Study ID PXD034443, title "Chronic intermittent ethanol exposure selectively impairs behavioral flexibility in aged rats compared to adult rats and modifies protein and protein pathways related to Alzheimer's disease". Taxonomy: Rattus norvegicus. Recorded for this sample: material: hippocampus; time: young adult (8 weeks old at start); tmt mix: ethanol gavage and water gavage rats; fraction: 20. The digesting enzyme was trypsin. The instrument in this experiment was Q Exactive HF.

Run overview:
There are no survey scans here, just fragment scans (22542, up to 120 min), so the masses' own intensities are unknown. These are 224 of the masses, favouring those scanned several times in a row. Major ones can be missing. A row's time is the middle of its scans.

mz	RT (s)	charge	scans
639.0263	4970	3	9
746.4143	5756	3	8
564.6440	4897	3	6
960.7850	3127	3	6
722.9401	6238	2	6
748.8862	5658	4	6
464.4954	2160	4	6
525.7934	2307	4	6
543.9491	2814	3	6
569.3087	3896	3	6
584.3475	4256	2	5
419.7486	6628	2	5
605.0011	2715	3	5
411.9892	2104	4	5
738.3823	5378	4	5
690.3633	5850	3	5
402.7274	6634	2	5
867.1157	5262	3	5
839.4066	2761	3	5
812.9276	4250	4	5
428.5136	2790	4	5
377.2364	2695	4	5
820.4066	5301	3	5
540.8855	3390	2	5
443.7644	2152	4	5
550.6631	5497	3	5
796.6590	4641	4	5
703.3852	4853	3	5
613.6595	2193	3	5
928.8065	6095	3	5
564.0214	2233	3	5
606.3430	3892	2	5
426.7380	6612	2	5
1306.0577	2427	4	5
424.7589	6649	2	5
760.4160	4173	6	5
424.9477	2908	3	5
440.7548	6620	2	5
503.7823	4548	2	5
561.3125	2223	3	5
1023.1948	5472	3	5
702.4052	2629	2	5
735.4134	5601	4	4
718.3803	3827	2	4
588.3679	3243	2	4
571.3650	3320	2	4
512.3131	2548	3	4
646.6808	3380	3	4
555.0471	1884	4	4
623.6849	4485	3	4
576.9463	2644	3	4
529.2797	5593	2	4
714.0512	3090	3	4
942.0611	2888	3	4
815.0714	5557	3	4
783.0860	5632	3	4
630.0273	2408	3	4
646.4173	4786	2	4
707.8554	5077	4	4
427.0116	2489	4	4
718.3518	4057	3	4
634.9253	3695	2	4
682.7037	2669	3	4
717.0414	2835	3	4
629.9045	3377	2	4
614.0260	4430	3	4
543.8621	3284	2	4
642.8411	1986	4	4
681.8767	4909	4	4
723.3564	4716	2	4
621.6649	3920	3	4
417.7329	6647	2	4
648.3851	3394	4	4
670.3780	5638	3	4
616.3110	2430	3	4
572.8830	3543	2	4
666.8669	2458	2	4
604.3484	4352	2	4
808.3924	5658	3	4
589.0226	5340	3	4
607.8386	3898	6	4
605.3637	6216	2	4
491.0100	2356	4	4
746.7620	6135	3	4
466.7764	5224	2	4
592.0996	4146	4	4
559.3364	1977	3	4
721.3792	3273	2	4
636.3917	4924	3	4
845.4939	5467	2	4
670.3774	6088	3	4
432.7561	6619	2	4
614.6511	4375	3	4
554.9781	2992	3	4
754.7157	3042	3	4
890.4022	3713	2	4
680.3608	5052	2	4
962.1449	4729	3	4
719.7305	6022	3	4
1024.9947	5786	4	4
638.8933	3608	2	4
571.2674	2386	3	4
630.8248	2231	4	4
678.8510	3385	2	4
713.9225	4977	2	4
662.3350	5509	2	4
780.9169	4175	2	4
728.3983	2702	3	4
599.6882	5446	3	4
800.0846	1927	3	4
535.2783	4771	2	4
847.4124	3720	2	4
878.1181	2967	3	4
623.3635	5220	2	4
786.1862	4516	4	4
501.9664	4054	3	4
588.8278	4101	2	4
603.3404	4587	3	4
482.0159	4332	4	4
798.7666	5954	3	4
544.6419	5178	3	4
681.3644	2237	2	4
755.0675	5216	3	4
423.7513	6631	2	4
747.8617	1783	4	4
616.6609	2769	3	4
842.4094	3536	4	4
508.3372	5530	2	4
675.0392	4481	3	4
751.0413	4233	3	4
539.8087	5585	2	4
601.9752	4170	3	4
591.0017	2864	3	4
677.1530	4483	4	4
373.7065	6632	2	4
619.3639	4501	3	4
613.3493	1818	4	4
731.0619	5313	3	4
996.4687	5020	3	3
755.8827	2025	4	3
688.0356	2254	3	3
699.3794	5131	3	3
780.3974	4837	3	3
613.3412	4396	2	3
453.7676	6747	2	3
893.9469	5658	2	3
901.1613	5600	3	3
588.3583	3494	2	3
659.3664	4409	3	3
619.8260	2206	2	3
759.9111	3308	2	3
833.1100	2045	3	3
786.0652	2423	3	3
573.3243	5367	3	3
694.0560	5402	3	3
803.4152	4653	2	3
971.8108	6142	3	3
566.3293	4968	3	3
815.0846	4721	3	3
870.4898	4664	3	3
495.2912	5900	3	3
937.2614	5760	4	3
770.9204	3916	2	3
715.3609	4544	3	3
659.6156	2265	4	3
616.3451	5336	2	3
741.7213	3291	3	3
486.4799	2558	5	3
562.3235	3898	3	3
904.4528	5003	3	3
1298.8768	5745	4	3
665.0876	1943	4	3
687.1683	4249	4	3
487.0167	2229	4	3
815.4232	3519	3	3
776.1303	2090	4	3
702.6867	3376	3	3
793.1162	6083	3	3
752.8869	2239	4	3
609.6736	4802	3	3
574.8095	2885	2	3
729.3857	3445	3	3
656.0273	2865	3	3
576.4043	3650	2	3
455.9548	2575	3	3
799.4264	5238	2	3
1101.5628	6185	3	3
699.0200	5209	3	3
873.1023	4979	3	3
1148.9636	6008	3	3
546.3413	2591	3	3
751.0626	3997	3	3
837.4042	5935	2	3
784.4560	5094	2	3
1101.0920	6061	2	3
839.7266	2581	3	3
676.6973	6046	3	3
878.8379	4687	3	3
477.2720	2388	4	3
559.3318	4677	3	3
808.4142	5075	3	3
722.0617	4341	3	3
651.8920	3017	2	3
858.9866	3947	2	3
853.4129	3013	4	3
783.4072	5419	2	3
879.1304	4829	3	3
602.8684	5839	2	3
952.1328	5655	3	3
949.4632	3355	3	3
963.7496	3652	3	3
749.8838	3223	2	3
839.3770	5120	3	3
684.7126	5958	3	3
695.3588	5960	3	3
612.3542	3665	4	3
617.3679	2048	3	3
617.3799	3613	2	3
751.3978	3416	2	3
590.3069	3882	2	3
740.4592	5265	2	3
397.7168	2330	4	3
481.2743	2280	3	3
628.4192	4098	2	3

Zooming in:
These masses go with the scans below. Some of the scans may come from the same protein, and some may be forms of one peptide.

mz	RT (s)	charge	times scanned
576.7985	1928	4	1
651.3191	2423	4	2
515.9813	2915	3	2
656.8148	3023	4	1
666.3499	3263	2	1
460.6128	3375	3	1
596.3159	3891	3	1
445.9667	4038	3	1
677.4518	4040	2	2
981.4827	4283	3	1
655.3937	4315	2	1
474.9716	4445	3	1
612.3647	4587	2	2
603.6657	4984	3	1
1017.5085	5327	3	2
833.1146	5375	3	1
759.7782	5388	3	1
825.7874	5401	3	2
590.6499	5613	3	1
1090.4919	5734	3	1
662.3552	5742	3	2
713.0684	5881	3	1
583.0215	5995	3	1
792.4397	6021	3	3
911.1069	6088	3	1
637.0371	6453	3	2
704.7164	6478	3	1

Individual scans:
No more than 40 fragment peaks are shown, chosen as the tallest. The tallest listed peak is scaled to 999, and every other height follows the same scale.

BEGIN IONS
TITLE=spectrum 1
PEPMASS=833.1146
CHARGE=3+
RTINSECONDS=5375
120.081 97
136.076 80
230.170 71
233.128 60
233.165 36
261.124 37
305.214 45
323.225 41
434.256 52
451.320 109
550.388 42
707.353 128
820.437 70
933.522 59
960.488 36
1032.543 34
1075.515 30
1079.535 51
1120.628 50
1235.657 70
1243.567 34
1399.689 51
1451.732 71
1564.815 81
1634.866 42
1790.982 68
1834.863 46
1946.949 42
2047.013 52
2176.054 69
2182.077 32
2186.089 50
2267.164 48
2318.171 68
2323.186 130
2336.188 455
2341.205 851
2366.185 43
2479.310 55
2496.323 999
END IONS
Candidate peptides:
1. (tmtpro)-EASDIILTDDNFSSIVK(tmtpro) with a sodium ion in place of a proton (+21.982 Da) (unlocalised) (90%)
From: Plasma membrane calcium-transporting ATPase 2 (Atp2b2, P11506)
Ions assigned: 707.353 (b4+), 451.320 (y1+), 120.081 (imm. F), 1564.815 (y11+), 1451.732 (y10+), 1235.657 (y8+), 820.437 (b5+), 1790.982 (y13+), 933.522 (b6+), 2047.013 (b16+), 434.256 (b1+), 1399.689 (b10+), 1834.863 (b14+), 305.214 (cleaved tag), 550.388 (y2+), 1032.543 (y16++)

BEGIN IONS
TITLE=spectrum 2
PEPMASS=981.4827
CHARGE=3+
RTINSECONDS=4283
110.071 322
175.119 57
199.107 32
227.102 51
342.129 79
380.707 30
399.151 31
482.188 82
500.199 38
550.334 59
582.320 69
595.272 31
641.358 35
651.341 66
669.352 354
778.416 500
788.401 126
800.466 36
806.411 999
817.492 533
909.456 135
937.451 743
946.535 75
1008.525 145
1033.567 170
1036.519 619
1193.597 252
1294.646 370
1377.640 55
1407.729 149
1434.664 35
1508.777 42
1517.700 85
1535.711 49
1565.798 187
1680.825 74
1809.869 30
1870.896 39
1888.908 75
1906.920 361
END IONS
Candidate peptides:
1. (tmtpro)-YNSHMVPEDGTLTC(cam)SEPGIYVLR (99%)
From: SEC14-like protein 2 (Sec14l2, Q99MS0)
Ions assigned: 806.411 (b4+), 937.451 (b5+), 1036.519 (b6+), 817.492 (y7+), 778.416 (a4+), 1294.646 (y11+), 1906.920 (y17+), 669.352 (b3+), 110.071 (imm. H), 1193.597 (y10+), 1565.798 (y14+), 1033.567 (y9+), 1407.729 (y12+), 1008.525 (a6+), 909.456 (a5+), 788.401 (b4-H2O+), 1517.700 (b11-H2O+), 342.129 (int(PED)), 946.535 (y8+), 1888.908 (y17-H2O+), 1680.825 (y15+), 582.320 (b2+), 651.341 (b3-H2O+), 550.334 (y4+), 175.119 (y1+), 1377.640 (b9+), 227.102 (int(PE)), 1535.711 (b11+), 1508.777 (y13+), 500.199 (int(PEDGT)), 800.466 (y7-NH3+), 641.358 (a3+), 1434.664 (b10+), 199.107 (int(PE-CO)), 399.151 (int(PEDG)), 1809.869 (y16+)

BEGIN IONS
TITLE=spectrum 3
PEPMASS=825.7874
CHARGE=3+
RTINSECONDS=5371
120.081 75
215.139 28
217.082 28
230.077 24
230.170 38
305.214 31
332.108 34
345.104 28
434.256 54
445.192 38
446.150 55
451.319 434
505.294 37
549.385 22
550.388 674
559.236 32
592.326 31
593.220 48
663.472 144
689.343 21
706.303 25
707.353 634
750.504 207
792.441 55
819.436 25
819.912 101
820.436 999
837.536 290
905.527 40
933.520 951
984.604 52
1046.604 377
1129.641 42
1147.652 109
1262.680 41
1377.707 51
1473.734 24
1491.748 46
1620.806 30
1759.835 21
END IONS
Against scan 1, the neutral mass is about 21.98 Da lighter. Shared peaks include scan 1's b1+, b4+, b5+, b6+, y1+ and y2+. Shifted by that mass: that scan's b10+ to 1377.707.
Candidate peptides:
1. (tmtpro)-EASDIILTDDNFSSIVK(tmtpro) (99%)
From: Plasma membrane calcium-transporting ATPase 2 (Atp2b2, P11506)
Ions assigned: 820.436 (b5+), 933.520 (b6+), 550.388 (y2+), 707.353 (b4+), 451.319 (y1+), 1046.604 (b7+), 837.536 (y5+), 750.504 (y4+), 663.472 (y3+), 1147.652 (b8+), 120.081 (imm. F), 446.150 (int(TDDN)), 792.441 (a5+), 434.256 (b1+), 984.604 (y6+), 1377.707 (b10+), 1491.748 (b11+), 1129.641 (b8-H2O+), 1262.680 (b9+), 905.527 (a6+), 445.192 (int(LTDD)), 505.294 (b2+), 332.108 (int(TDD)), 305.214 (cleaved tag), 592.326 (b3+), 1620.806 (b12-H2O+), 217.082 (int(TD)), 345.104 (int(DDN)), 215.139 (int(LT)), 1473.734 (b11-H2O+), 230.077 (int(DN)), 689.343 (b4-H2O+)

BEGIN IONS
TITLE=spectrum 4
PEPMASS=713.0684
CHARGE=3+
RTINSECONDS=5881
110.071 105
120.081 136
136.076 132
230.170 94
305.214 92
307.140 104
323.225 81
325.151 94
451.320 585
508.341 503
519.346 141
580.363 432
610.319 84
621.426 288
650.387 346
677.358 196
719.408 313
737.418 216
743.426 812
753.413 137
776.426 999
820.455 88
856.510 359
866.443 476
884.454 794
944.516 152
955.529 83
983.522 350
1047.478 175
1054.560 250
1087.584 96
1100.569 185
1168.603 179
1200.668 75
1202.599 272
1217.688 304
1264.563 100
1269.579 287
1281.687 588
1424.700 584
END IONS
Candidate peptides:
1. (tmtpro)-TLMSM(ox)VANLLYEK(tmtpro) (99%)
From: Proteasome subunit beta type-3 (Psmb3, P40112)
Ions assigned: 743.426 (y3+), 884.454 (b5+), 1281.687 (b9+), 451.320 (y1+), 866.443 (b5-H2O+), 580.363 (y2+), 856.510 (y4+), 983.522 (b6+), 650.387 (b3+), 719.408 (b4-H2O+), 1217.688 (b9-CH4SO+), 1054.560 (b7+), 737.418 (b4+), 1168.603 (b8+), 519.346 (b2+), 136.076 (imm. Y), 305.214 (cleaved tag), 820.455 (b5-CH4SO+), 955.529 (a6+)

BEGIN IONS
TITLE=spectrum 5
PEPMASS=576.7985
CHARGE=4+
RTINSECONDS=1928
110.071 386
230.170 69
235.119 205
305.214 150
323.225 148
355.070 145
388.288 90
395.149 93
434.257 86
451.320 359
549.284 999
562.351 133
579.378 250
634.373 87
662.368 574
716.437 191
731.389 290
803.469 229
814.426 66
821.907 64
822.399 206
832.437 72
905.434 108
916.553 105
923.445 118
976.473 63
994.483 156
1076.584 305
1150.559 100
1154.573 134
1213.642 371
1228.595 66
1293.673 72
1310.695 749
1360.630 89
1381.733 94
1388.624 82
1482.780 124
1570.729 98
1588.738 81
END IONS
Candidate peptides:
1. (tmtpro)-EDIC(cam)TAPHC(cam)ISHQK(tmtpro) (99%)
From: Ubiquitin carboxyl-terminal hydrolase 54 (Usp54, Q6IE24)
Ions assigned: 549.284 (b2+), 1310.695 (y8+), 662.368 (b3+), 110.071 (imm. H), 1213.642 (y7+), 451.320 (y1+), 1076.584 (y6+), 579.378 (y2+), 803.469 (y4+), 822.399 (b4+), 235.119 (int(PH)), 716.437 (y3+), 994.483 (b6+), 305.214 (cleaved tag), 562.351 (y2-NH3+), 1482.780 (y10+), 923.445 (b5+), 905.434 (b5-H2O+), 916.553 (y5+), 1570.729 (b11-H2O+), 1381.733 (y9+), 395.149 (int(PHC(cam))), 1360.630 (a9+), 634.373 (a3+), 434.257 (b1+), 1388.624 (b9+), 1588.738 (b11+), 1293.673 (y8-NH3+), 1228.595 (b8+), 821.907 (y11++), 976.473 (b6-H2O+)

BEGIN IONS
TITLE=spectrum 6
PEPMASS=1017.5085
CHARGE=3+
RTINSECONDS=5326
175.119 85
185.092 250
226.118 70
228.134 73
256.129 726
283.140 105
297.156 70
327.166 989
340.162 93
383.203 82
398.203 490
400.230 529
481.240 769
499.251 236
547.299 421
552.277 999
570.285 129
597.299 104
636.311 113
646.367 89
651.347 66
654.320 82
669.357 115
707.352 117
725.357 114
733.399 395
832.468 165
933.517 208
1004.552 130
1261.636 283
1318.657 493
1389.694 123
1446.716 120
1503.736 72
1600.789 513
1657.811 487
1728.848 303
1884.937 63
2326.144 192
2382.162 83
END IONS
Candidate peptides:
1. (ac)-AAAAATAVGPGAGSAGVAGPGGAGPC(cam)ATVSVFPGAR (99%)
From: Histone-arginine methyltransferase CARM1 (Carm1, Q4AE70)
Ions assigned: 552.277 (b7-H2O+), 327.166 (b4+), 481.240 (b6-H2O+), 256.129 (b3+), 400.230 (y4+), 1600.789 (y17+), 1318.657 (y13+), 398.203 (b5+), 1657.811 (y18+), 547.299 (y5+), 733.399 (y7+), 1728.848 (y19+), 1261.636 (y12+), 185.092 (b2+), 499.251 (b6+), 933.517 (y9+), 832.468 (y8+), 1004.552 (y10+), 570.285 (b7+), 1389.694 (y14+), 1446.716 (y15+), 669.357 (b8+), 283.140 (int(GPGA)), 340.162 (int(PGGAG)), 646.367 (y6+), 175.119 (y1+), 2382.162 (y28+), 383.203 (y4-NH3+), 228.134 (a3+), 1503.736 (y16+), 226.118 (int(PGA)), 651.347 (b8-H2O+), 1884.937 (y21+)

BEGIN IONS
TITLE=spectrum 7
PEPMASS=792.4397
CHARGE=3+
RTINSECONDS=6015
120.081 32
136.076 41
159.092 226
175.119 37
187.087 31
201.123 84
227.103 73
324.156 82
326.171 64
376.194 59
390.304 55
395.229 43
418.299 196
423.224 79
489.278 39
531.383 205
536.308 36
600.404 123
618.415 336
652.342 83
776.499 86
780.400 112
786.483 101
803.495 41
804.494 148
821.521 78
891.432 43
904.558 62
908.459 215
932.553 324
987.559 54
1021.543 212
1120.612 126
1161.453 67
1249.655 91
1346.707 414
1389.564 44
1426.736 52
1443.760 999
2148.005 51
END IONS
Candidate peptides:
1. (tmtpro)-IISWQPPEVIQQYLSGGR (99%)
From: SEC14-like protein 2 (Sec14l2, Q99MS0)
Ions assigned: 1443.760 (y13+), 1346.707 (y12+), 618.415 (b3+), 932.553 (b5+), 159.092 (imm. W), 908.459 (y8+), 1021.543 (y9+), 531.383 (b2+), 418.299 (b1+), 804.494 (b4+), 1120.612 (y10+), 600.404 (b3-H2O+), 780.400 (y7+), 786.483 (b4-H2O+), 1249.655 (y11+), 776.499 (a4+), 201.123 (int(IS)), 652.342 (y6+), 324.156 (int(PPE)), 423.224 (int(PPEV)), 227.103 (int(PE)), 326.171 (int(PEV)), 904.558 (a5+), 376.194 (y4+), 390.304 (a1+), 1426.736 (y13-NH3+), 891.432 (y8-NH3+), 136.076 (imm. Y), 489.278 (y5+), 175.119 (y1+), 536.308 (int(PPEVI))

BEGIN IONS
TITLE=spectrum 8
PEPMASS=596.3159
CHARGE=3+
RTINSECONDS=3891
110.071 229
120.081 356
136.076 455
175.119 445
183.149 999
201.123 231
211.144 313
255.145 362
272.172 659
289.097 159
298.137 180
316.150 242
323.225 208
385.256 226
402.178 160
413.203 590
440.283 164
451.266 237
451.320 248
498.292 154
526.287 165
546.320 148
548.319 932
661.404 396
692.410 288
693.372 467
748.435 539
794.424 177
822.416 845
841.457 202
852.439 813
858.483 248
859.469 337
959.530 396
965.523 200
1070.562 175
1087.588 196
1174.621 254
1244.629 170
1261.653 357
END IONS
Candidate peptides:
1. (tmtpro)-GTTEEIC(cam)QIYLR (99%)
From: Eukaryotic translation initiation factor 3 subunit C (Eif3c, B5DFC8)
Ions assigned: 822.416 (b5+), 852.439 (y6+), 693.372 (b4+), 136.076 (imm. Y), 175.119 (y1+), 692.410 (y5+), 451.266 (y3+), 965.523 (y7+), 794.424 (a5+), 402.178 (int(IC(cam)Q)), 546.320 (b3-H2O+)

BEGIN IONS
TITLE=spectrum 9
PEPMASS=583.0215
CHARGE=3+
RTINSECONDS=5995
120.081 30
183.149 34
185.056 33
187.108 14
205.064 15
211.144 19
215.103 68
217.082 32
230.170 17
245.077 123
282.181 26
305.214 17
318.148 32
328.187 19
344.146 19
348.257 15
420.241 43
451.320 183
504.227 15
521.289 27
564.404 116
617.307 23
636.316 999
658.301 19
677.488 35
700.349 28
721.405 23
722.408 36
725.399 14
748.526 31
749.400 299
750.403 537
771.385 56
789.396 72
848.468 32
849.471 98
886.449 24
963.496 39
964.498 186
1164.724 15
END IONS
Candidate peptides:
1. M(ox)GLWITAPIALLK(tmtpro) (99%)
From: CDP-diacylglycerol--inositol 3-phosphatidyltransferase (Cdipt, P70500)
Ions assigned: 451.320 (y1+), 564.404 (y2+), 789.396 (b7+), 771.385 (b7-H2O+), 677.488 (y3+), 318.148 (b3+), 748.526 (y4+), 700.349 (b6-H2O+), 886.449 (b8+), 617.307 (b5+), 305.214 (cleaved tag), 504.227 (b4+), 205.064 (b2+), 725.399 (b7-CH4SO+)

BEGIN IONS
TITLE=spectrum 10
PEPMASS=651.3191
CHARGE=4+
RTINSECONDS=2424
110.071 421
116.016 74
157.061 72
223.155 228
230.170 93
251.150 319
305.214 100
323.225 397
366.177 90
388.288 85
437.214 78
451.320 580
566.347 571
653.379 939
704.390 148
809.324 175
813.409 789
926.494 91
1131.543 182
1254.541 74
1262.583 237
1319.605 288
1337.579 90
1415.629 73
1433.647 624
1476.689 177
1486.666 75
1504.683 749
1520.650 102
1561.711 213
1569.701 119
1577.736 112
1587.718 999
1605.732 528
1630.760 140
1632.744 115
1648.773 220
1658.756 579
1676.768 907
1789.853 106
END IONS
Candidate peptides:
1. (tmtpro)-HLDAC(cam)ETMGNATAIC(cam)SDK(tmtpro) (99%)
From: Plasma membrane calcium-transporting ATPase 2 (Atp2b2, P11506) (or a close relative)
Ions assigned: 1587.718 (b12-H2O+), 653.379 (y3+), 1676.768 (b13+), 813.409 (y4+), 1504.683 (b11+), 1433.647 (b10+), 451.320 (y1+), 1658.756 (b13-H2O+), 566.347 (y2+), 1605.732 (b12+), 110.071 (imm. H), 1319.605 (b9+), 1262.583 (b8+), 1648.773 (a13+), 1131.543 (b7+), 1476.689 (a11+), 1577.736 (a12+), 1789.853 (b14+), 305.214 (cleaved tag), 926.494 (y5+), 1486.666 (b11-H2O+), 1415.629 (b10-H2O+)

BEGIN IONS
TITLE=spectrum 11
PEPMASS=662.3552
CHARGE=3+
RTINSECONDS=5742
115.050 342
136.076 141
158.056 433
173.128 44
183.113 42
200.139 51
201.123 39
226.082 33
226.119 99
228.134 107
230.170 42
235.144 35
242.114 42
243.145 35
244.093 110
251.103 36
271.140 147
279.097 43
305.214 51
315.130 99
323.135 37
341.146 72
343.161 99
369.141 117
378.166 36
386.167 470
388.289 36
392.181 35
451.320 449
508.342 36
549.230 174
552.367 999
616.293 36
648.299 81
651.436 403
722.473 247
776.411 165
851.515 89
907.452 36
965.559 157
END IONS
Candidate peptides: no confident match

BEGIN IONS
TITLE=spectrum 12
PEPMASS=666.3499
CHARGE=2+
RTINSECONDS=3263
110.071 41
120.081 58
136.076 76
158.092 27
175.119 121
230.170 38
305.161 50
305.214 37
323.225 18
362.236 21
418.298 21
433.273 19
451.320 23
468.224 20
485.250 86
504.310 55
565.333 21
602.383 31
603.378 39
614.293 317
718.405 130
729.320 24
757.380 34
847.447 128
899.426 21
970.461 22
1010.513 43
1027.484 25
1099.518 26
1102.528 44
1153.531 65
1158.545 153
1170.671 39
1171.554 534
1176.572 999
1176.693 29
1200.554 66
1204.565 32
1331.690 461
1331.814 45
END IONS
Candidate peptides:
1. (tmtpro)-GAAVDEYFR (99%)
From: Histone-arginine methyltransferase CARM1 (Carm1, Q4AE70)
Ions assigned: 1331.690 (parent+), 614.293 (y4+), 718.405 (b5+), 847.447 (b6+), 175.119 (y1+), 485.250 (y3+), 136.076 (imm. Y), 120.081 (imm. F), 504.310 (b3+), 305.161 (y2-NH3+), 1010.513 (b7+), 603.378 (b4+), 305.214 (cleaved tag), 158.092 (y1-NH3+), 729.320 (y5+), 970.461 (y8+), 362.236 (b1+), 899.426 (y7+), 468.224 (y3-NH3+), 433.273 (b2+)

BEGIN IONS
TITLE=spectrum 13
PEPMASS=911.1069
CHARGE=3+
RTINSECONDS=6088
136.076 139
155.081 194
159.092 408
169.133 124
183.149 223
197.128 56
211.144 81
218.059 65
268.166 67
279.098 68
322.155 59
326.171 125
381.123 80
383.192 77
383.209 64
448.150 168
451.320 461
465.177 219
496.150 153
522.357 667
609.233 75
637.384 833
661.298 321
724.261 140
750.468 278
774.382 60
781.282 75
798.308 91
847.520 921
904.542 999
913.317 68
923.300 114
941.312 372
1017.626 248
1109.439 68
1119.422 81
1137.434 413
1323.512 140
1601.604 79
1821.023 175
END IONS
Candidate peptides:
1. C(cam)GYDLDGC(cam)PVWYDIIGPLDAK(tmtpro) (99%)
From: SEC14-like protein 2 (Sec14l2, Q99MS0)
Ions assigned: 904.542 (y6+), 847.520 (y5+), 637.384 (y3+), 522.357 (y2+), 451.320 (y1+), 1137.434 (b10+), 159.092 (imm. W), 941.312 (b8+), 661.298 (int(PVWYD)), 750.468 (y4+), 1017.626 (y7+), 183.149 (int(PL-CO)), 465.177 (int(WYD)), 155.081 (int(GP)), 496.150 (b4+), 1323.512 (b11+), 724.261 (b6+), 136.076 (imm. Y), 326.171 (int(PLD)), 169.133 (int(PV-CO)), 923.300 (b8-H2O+), 1119.422 (b10-H2O+), 211.144 (int(PL)), 381.123 (b3+), 1601.604 (b13+), 383.192 (int(GPLD)), 781.282 (b7+), 609.233 (b5+), 913.317 (a8+), 1109.439 (a10+), 279.098 (int(YD)), 268.166 (int(IGP)), 218.059 (b2+), 383.209 (int(PVW)), 774.382 (int(PVWYDI)), 197.128 (int(PV))

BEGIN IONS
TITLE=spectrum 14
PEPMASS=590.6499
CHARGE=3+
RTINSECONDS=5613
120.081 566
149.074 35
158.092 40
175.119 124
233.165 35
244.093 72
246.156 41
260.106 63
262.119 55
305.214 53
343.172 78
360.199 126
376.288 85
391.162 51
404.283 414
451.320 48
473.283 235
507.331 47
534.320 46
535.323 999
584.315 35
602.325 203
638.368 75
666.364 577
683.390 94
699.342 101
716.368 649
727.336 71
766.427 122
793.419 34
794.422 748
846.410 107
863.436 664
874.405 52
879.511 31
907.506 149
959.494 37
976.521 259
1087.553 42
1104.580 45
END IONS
Candidate peptides:
1. (tmtpro)-VMMQLFNEINAR (99%)
From: Plasma membrane calcium-transporting ATPase 2 (Atp2b2, P11506) (or a close relative)
Ions assigned: 535.323 (b2+), 794.422 (b4+), 863.436 (y7+), 716.368 (y6+), 666.364 (b3+), 120.081 (imm. F), 404.283 (b1+), 976.521 (y8+), 473.283 (y4+), 602.325 (y5+), 907.506 (b5+), 360.199 (y3+), 175.119 (y1+), 766.427 (a4+), 846.410 (y7-NH3+), 699.342 (y6-NH3+), 376.288 (a1+), 343.172 (y3-NH3+), 638.368 (a3+), 244.093 (int(NE)), 260.106 (int(MQ)), 262.119 (int(FN)), 305.214 (cleaved tag), 391.162 (int(FNE)), 507.331 (a2+), 1104.580 (y9+), 1087.553 (y9-NH3+), 246.156 (y2+), 158.092 (y1-NH3+), 959.494 (y8-NH3+), 584.315 (y5-H2O+), 879.511 (a5+)

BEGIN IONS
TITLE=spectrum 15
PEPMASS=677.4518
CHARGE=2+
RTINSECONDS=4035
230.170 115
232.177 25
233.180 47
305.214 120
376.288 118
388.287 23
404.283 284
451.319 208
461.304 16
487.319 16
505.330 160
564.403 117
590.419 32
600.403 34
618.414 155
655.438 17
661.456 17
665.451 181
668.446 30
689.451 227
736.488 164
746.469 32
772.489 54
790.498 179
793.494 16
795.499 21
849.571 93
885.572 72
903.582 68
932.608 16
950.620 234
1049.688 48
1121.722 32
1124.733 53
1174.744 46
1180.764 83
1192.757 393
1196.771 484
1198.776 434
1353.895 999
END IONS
Candidate peptides:
1. (tmtpro)-VTLATLK(tmtpro) (99%)
From: Nucleophosmin (Npm1, P13084)
Ions assigned: 1353.895 (parent+), 404.283 (b1+), 950.620 (y6+), 689.451 (b4+), 451.319 (y1+), 665.451 (y3+), 790.498 (b5+), 736.488 (y4+), 505.330 (b2+), 618.414 (b3+), 305.214 (cleaved tag), 376.288 (a1+), 564.403 (y2+), 849.571 (y5+), 885.572 (b6-H2O+), 903.582 (b6+), 772.489 (b5-H2O+), 600.403 (b3-H2O+), 590.419 (a3+), 668.446 (parent-H2O++), 661.456 (a4+), 487.319 (b2-H2O+), 932.608 (y6-H2O+)

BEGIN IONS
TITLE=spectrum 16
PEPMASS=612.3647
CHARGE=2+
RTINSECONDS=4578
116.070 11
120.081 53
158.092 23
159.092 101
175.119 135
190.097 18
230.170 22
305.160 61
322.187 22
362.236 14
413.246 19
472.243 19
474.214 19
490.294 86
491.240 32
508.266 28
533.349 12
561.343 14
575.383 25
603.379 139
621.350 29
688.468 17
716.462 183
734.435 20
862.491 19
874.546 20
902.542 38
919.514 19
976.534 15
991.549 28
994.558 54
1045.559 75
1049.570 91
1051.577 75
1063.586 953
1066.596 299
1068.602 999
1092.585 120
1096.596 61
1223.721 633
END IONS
Candidate peptides:
1. (tmtpro)-GQILWFR (99%)
From: Plasma membrane calcium-transporting ATPase 2 (Atp2b2, P11506) (or a close relative)
Ions assigned: 1223.721 (parent+), 716.462 (b4+), 603.379 (b3+), 175.119 (y1+), 159.092 (imm. W), 490.294 (b2+), 305.160 (y2-NH3+), 120.081 (imm. F), 902.542 (b5+), 491.240 (y3-NH3+), 621.350 (y4+), 508.266 (y3+), 575.383 (a3+), 158.092 (y1-NH3+), 322.187 (y2+), 734.435 (y5+), 874.546 (a5+), 862.491 (y6+), 688.468 (a4+), 362.236 (b1+)

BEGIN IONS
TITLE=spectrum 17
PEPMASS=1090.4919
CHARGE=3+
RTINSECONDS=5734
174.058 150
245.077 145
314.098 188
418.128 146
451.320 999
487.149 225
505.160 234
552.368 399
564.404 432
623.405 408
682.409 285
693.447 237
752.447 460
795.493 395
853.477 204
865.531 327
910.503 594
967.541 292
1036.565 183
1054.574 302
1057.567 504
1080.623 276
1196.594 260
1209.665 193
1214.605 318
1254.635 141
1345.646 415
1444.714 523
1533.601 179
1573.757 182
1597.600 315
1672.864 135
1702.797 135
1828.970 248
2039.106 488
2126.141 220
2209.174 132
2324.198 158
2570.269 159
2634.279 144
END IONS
Candidate peptides:
1. (ac)-MEDSMDM(ox)DMSPLRPQNYLFGC(cam)ELK(tmtpro) (50%)
2. (ac)-MEDSMDMDM(ox)SPLRPQNYLFGC(cam)ELK(tmtpro) (25%)
3. (ac)-MEDSM(ox)DMDMSPLRPQNYLFGC(cam)ELK(tmtpro) (20%)
From: Nucleophosmin (Npm1, P13084)
Ions assigned, taking the likeliest candidate: 451.320 (y1+), 910.503 (y5+), 1057.567 (y6+), 2039.106 (y14+), 564.404 (y2+), 1597.600 (b13+), 1054.574 (y15-H2O++), 1828.970 (y12+), 693.447 (y3+), 505.160 (b4+), 487.149 (b4-H2O+), 2126.141 (y15+), 853.477 (y4+), 1533.601 (b13-CH4SO+), 2570.269 (y19-CH4SO+), 174.058 (b1+), 418.128 (b3+), 245.077 (int(ED)), 2634.279 (y19+), 1672.864 (y11+)

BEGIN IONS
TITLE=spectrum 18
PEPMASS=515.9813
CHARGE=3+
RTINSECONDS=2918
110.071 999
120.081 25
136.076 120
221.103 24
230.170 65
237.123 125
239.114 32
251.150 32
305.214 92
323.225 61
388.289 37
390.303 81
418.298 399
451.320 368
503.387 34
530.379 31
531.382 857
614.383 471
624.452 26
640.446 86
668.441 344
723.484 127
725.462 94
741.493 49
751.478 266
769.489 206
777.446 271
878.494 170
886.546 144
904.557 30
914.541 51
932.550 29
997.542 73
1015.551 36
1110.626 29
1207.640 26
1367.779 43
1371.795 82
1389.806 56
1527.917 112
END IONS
Candidate peptides:
1. (tmtpro)-ILHTYYK(tmtpro) (99%)
From: Eukaryotic translation initiation factor 3 subunit C (Eif3c, B5DFC8)
Ions assigned: 110.071 (imm. H), 531.382 (b2+), 614.383 (y2+), 418.298 (b1+), 451.320 (y1+), 668.441 (b3+), 777.446 (y3+), 751.478 (b4-H2O+), 769.489 (b4+), 878.494 (y4+), 136.076 (imm. Y), 305.214 (cleaved tag), 640.446 (a3+), 390.303 (a1+), 997.542 (y5-H2O+), 914.541 (b5-H2O+), 741.493 (a4+), 1015.551 (y5+), 503.387 (a2+), 239.114 (int(HT)), 251.150 (int(LH)), 904.557 (a5+), 932.550 (b5+), 1110.626 (y6-H2O+), 221.103 (int(HT-H2O))

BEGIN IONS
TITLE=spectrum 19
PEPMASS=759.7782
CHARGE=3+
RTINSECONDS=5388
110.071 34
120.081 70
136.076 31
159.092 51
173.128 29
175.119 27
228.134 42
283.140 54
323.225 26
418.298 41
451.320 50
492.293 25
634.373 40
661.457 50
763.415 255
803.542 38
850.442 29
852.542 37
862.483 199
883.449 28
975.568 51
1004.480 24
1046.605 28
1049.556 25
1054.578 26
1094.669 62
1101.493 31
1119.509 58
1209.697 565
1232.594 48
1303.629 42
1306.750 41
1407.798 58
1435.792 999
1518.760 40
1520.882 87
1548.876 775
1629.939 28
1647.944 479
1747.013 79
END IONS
Candidate peptides:
1. (tmtpro)-K(tmtpro)DIEDPEIVVQATVL (99%)
From: Pyridoxal kinase (Pdxk, O35331)
Ions assigned: 1435.792 (b7+), 1548.876 (b8+), 1209.697 (b5+), 1647.944 (b9+), 1520.882 (a8+), 1747.013 (b10+), 1094.669 (b4+), 1407.798 (a7+), 228.134 (int(VQ)), 1306.750 (b6+), 852.542 (b2+), 1629.939 (b9-H2O+)

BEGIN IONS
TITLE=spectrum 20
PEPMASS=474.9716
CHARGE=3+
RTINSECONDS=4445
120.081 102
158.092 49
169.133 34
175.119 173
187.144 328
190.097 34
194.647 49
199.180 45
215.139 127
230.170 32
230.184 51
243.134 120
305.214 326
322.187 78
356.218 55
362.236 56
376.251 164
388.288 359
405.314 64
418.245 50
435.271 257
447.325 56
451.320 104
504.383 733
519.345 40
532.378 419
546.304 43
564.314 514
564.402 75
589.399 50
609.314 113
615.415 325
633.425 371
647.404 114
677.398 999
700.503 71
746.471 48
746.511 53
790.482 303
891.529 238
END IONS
Candidate peptides:
1. K(tmtpro)VTILELFR (98%)
From: Solute carrier family 2, facilitated glucose transporter member 1 (Slc2a1, P11167)
Ions assigned: 677.398 (y5+), 504.383 (a2+), 564.314 (y4+), 532.378 (b2+), 633.425 (b3+), 187.144 (int(TI-CO)), 305.214 (cleaved tag), 615.415 (b3-H2O+), 790.482 (y6+), 435.271 (y3+), 891.529 (y7+), 175.119 (y1+), 215.139 (int(TI)), 243.134 (int(LE)), 120.081 (imm. F), 322.187 (y2+), 405.314 (a1+), 356.218 (int(ILE)), 746.511 (b4+), 418.245 (y3-NH3+), 158.092 (y1-NH3+), 546.304 (y4-H2O+)

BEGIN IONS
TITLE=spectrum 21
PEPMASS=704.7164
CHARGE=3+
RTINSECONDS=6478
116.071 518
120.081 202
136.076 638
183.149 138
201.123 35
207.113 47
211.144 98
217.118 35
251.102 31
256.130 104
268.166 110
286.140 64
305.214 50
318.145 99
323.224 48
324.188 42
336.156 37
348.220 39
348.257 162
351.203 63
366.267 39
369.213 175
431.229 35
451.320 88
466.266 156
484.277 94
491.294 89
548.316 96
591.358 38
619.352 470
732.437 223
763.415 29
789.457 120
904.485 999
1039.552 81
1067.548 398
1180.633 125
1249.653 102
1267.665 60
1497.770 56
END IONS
Candidate peptides:
1. (tmtpro)-WGALGDYLSFTIPLGTP (99%)
From: Gamma-secretase subunit PEN-2 (Psenen, Q6QI68)
Ions assigned: 904.485 (b6+), 136.076 (imm. Y), 116.071 (y1+), 619.352 (b3+), 1067.548 (b7+), 732.437 (b4+), 120.081 (imm. F), 369.213 (y4-H2O+), 466.266 (y5-H2O+), 183.149 (int(IP-CO)), 1180.633 (b8+), 789.457 (b5+), 268.166 (int(PLG)), 256.130 (y3-H2O+), 1249.653 (b9-H2O+), 318.145 (int(SFT-H2O)), 211.144 (int(IP)), 548.316 (b2+), 484.277 (y5+), 491.294 (b1+), 1039.552 (a7+), 286.140 (int(LGD)), 1267.665 (b9+), 1497.770 (b11-H2O+), 305.214 (cleaved tag), 591.358 (a3+), 336.156 (int(SFT)), 217.118 (y2+), 201.123 (int(LS))

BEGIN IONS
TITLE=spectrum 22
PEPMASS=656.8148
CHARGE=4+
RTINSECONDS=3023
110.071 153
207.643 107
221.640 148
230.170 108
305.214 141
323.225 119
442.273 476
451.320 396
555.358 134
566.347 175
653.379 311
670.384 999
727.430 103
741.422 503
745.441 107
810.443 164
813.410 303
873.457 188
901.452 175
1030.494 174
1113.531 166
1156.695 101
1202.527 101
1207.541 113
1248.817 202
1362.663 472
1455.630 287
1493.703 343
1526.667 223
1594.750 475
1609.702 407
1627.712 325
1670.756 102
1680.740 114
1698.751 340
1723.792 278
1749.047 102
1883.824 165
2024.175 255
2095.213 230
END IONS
Candidate peptides: none found

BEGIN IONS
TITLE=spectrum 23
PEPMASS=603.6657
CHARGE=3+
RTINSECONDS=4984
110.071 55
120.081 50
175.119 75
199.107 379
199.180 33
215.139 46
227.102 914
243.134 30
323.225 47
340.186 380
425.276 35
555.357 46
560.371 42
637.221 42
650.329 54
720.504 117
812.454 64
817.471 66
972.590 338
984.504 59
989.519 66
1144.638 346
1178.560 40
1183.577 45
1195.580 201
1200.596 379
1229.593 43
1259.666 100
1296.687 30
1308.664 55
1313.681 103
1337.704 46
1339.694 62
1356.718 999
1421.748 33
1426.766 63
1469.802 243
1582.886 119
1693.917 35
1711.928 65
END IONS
Candidate peptides: unassigned

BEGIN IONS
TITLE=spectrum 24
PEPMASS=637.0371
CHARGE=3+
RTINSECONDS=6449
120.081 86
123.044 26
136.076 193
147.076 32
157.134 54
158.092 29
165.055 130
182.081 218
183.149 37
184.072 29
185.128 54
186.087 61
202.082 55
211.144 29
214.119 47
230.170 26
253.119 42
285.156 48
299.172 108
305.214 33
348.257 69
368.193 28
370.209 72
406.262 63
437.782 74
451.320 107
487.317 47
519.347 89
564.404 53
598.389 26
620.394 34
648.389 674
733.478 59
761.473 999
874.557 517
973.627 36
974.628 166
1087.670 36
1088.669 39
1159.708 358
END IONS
Candidate peptides:
1. (tmtpro)-TLELLVNAIAINSAY (99%)
From: Plasma membrane calcium-transporting ATPase 2 (Atp2b2, P11506)
Ions assigned: 761.473 (b4+), 648.389 (b3+), 874.557 (b5+), 182.081 (y1+), 136.076 (imm. Y), 299.172 (int(NAI)), 519.347 (b2+), 370.209 (int(NAIA)), 406.262 (b1+), 186.087 (int(NA)), 733.478 (a4+), 202.082 (int(NS)), 185.128 (int(AI)), 157.134 (int(AI-CO)), 285.156 (int(VNA)), 214.119 (int(VN)), 253.119 (y2+), 1088.669 (b7+ M+1), 1087.670 (b7+), 973.627 (b6+), 620.394 (a3+), 305.214 (cleaved tag), 184.072 (int(NS-H2O)), 158.092 (int(NA-CO))

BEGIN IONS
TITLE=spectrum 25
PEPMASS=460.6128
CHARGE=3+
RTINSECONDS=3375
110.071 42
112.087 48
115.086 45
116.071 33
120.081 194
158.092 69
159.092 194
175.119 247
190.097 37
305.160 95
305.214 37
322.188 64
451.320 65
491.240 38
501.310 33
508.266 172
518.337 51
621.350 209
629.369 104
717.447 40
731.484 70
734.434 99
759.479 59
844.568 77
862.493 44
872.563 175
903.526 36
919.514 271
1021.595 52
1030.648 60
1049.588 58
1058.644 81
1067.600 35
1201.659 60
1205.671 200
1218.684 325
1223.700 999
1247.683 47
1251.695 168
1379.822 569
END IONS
Against scan 16, the neutral mass is about 156.10 Da heavier. Shared peaks include that scan's y1+, y2+, y3+, y4+, y5+ and y6+. Moved by the same mass: scan 16's b1+ to 518.337 (b2+ here), b3+ to 759.479 (b4+ here), b4+ to 872.563 (b5+ here), b5+ to 1058.644 (b6+ here).
Candidate peptides:
1. (tmtpro)-RGQILWFR (99%)
From: Plasma membrane calcium-transporting ATPase 2 (Atp2b2, P11506) (or a close relative)
Ions assigned: 1379.822 (parent+), 919.514 (y7+), 175.119 (y1+), 621.350 (y4+), 120.081 (imm. F), 159.092 (imm. W), 872.563 (b5+), 508.266 (y3+), 629.369 (b3-NH3+), 734.434 (y5+), 305.160 (y2-NH3+), 1058.644 (b6+), 844.568 (a5+), 731.484 (a4+), 158.092 (y1-NH3+), 322.188 (y2+), 1030.648 (a6+), 759.479 (b4+), 518.337 (b2+), 112.087 (imm. R-NH3), 862.493 (y6+), 491.240 (y3-NH3+), 305.214 (cleaved tag), 501.310 (b2-NH3+)

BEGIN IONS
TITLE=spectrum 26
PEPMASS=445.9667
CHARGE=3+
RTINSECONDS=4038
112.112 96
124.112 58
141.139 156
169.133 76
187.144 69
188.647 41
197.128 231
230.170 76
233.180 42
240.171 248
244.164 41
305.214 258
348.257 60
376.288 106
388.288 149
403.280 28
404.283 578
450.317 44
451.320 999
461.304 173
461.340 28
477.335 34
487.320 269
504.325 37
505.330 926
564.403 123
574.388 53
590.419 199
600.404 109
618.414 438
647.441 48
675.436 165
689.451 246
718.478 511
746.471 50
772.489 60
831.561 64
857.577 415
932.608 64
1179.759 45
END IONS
Compared with scan 15, this peptide measures about 18.01 Da lighter. The peaks in common include scan 15's b1+, b2+, b3+, b4+, y1+ and y2+. Moved by the same mass: that scan's b5+ to 772.489, y3+ to 647.441, y4+ to 718.478, y5+ to 831.561, y6+ to 932.608.
Candidate peptides:
1. (tmtpro)-VTLAT(-h2o)LK(tmtpro) (90%)
From: Nucleophosmin (Npm1, P13084)
Ions assigned: 451.320 (y1+), 505.330 (b2+), 404.283 (b1+), 718.478 (y4+), 618.414 (b3+), 487.320 (b2-H2O+), 305.214 (cleaved tag), 689.451 (b4+), 197.128 (int(T(-h2o)L)), 590.419 (a3+), 564.403 (y2+), 600.404 (b3-H2O+), 376.288 (a1+), 169.133 (int(T(-h2o)L-CO)), 932.608 (y6+), 831.561 (y5+), 772.489 (b5+), 647.441 (y3+), 477.335 (a2+)

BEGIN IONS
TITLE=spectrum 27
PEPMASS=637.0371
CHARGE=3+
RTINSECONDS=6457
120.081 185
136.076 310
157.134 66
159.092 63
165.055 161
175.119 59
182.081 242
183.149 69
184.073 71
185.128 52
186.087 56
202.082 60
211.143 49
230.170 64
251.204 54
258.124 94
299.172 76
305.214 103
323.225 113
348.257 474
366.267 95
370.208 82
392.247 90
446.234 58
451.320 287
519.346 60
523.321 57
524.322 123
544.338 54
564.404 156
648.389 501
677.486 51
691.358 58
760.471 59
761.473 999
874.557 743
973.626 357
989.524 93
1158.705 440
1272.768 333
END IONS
The same precursor as scan 24 and at about the same time. Shared peaks include that scan's b2+, b3+, b4+, b5+, b6+ and y1+.
Candidate peptides:
1. (tmtpro)-TLELLVNAIAINSAY (99%)
From: Plasma membrane calcium-transporting ATPase 2 (Atp2b2, P11506)
Ions assigned: 761.473 (b4+), 874.557 (b5+), 648.389 (b3+), 1158.705 (b8+), 973.626 (b6+), 136.076 (imm. Y), 182.081 (y1+), 305.214 (cleaved tag), 370.208 (int(NAIA)), 299.172 (int(NAI)), 184.073 (int(NS-H2O)), 157.134 (int(AI-CO)), 519.346 (b2+), 202.082 (int(NS)), 186.087 (int(NA)), 185.128 (int(AI))

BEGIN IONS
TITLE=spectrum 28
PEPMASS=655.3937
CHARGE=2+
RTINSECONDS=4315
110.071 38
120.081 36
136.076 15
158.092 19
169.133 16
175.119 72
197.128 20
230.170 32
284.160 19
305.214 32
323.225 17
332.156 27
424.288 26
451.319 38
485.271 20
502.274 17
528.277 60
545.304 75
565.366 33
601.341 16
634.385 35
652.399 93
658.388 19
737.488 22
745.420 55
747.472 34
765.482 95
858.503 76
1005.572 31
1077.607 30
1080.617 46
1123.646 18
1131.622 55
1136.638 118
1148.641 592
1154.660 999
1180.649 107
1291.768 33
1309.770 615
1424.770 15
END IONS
Candidate peptides:
1. (tmtpro)-FISIPVSSR (99%)
From: Major facilitator superfamily domain-containing protein 4A (Mfsd4a, A0A0G2K6P5)
Ions assigned: 765.482 (b4+), 652.399 (b3+), 858.503 (y8+), 545.304 (y5+), 175.119 (y1+), 528.277 (y5-NH3+), 745.420 (y7+), 120.081 (imm. F), 634.385 (b3-H2O+), 747.472 (b4-H2O+), 565.366 (b2+), 305.214 (cleaved tag), 332.156 (y3-NH3+), 424.288 (a1+), 737.488 (a4+), 284.160 (int(PVS)), 158.092 (y1-NH3+), 658.388 (y6+)

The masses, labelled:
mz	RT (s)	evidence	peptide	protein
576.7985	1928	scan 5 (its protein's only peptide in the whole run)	(tmtpro)-EDIC(cam)TAPHC(cam)ISHQK(tmtpro)	Usp54 (rests on one peptide)
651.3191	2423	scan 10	(tmtpro)-HLDAC(cam)ETMGNATAIC(cam)SDK(tmtpro)	Atp2b2 (or a close relative)
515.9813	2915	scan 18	(tmtpro)-ILHTYYK(tmtpro)	Eif3c
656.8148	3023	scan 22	unknown	-
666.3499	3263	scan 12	(tmtpro)-GAAVDEYFR	Carm1
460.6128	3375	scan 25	(tmtpro)-RGQILWFR	Atp2b2 (or a close relative)
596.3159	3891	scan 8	(tmtpro)-GTTEEIC(cam)QIYLR	Eif3c
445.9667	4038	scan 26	(tmtpro)-VTLAT(-h2o)LK(tmtpro)	Npm1
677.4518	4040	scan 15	(tmtpro)-VTLATLK(tmtpro)	Npm1
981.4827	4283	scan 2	(tmtpro)-YNSHMVPEDGTLTC(cam)SEPGIYVLR	Sec14l2
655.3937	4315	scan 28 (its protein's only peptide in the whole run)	(tmtpro)-FISIPVSSR	Mfsd4a (rests on one peptide)
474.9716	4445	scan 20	K(tmtpro)VTILELFR	Slc2a1
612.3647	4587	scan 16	(tmtpro)-GQILWFR	Atp2b2 (or a close relative)
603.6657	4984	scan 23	unknown	-
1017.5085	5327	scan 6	(ac)-AAAAATAVGPGAGSAGVAGPGGAGPC(cam)ATVSVFPGAR	Carm1
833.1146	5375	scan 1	(tmtpro)-EASDIILTDDNFSSIVK(tmtpro) and a sodium ion in place of a proton (+21.982 Da), position not fixed by the fragments	Atp2b2
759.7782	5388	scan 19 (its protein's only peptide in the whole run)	(tmtpro)-K(tmtpro)DIEDPEIVVQATVL	Pdxk (rests on one peptide)
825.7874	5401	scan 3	(tmtpro)-EASDIILTDDNFSSIVK(tmtpro)	Atp2b2
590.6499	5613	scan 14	(tmtpro)-VMMQLFNEINAR	Atp2b2 (or a close relative)
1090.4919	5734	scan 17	(ac)-MEDSMDM(ox)DMSPLRPQNYLFGC(cam)ELK(tmtpro) (site uncertain)	Npm1
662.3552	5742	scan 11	unknown	-
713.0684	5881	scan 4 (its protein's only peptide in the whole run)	(tmtpro)-TLMSM(ox)VANLLYEK(tmtpro)	Psmb3 (rests on one peptide)
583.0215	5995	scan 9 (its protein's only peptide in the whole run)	M(ox)GLWITAPIALLK(tmtpro)	Cdipt (rests on one peptide)
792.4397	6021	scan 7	(tmtpro)-IISWQPPEVIQQYLSGGR	Sec14l2
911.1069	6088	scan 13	C(cam)GYDLDGC(cam)PVWYDIIGPLDAK(tmtpro)	Sec14l2
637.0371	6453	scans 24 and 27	(tmtpro)-TLELLVNAIAINSAY	Atp2b2
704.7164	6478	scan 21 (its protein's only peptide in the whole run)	(tmtpro)-WGALGDYLSFTIPLGTP	Psenen (rests on one peptide)

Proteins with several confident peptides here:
- Scans 1, 3, 10, 14, 16, 24, 25 and 27: 6 peptides of Plasma membrane calcium-transporting ATPase 2 (Atp2b2, P11506). These scans cover residues 483-500, 534-548, 847-863, 1003-1014 and 1125-1132 of its 1243 residues. 4 of the peptides could also come from a close relative.
- Scans 2, 7 and 13: 3 peptides of SEC14-like protein 2 (Sec14l2, Q99MS0). These scans cover residues 71-109 and 342-364 of its 403 residues.
- Scans 6 and 12: 2 peptides of Histone-arginine methyltransferase CARM1 (Carm1, Q4AE70). These scans cover residues 2-37 and 329-337 of its 651 residues.
- Scans 8 and 18: 2 peptides of Eukaryotic translation initiation factor 3 subunit C (Eif3c, B5DFC8). These scans cover residues 492-503 and 505-511 of its 911 residues.
- Scans 15, 17 and 26: 2 peptides of Nucleophosmin (Npm1, P13084). These scans cover residues 1-24 and 74-80 of its 292 residues.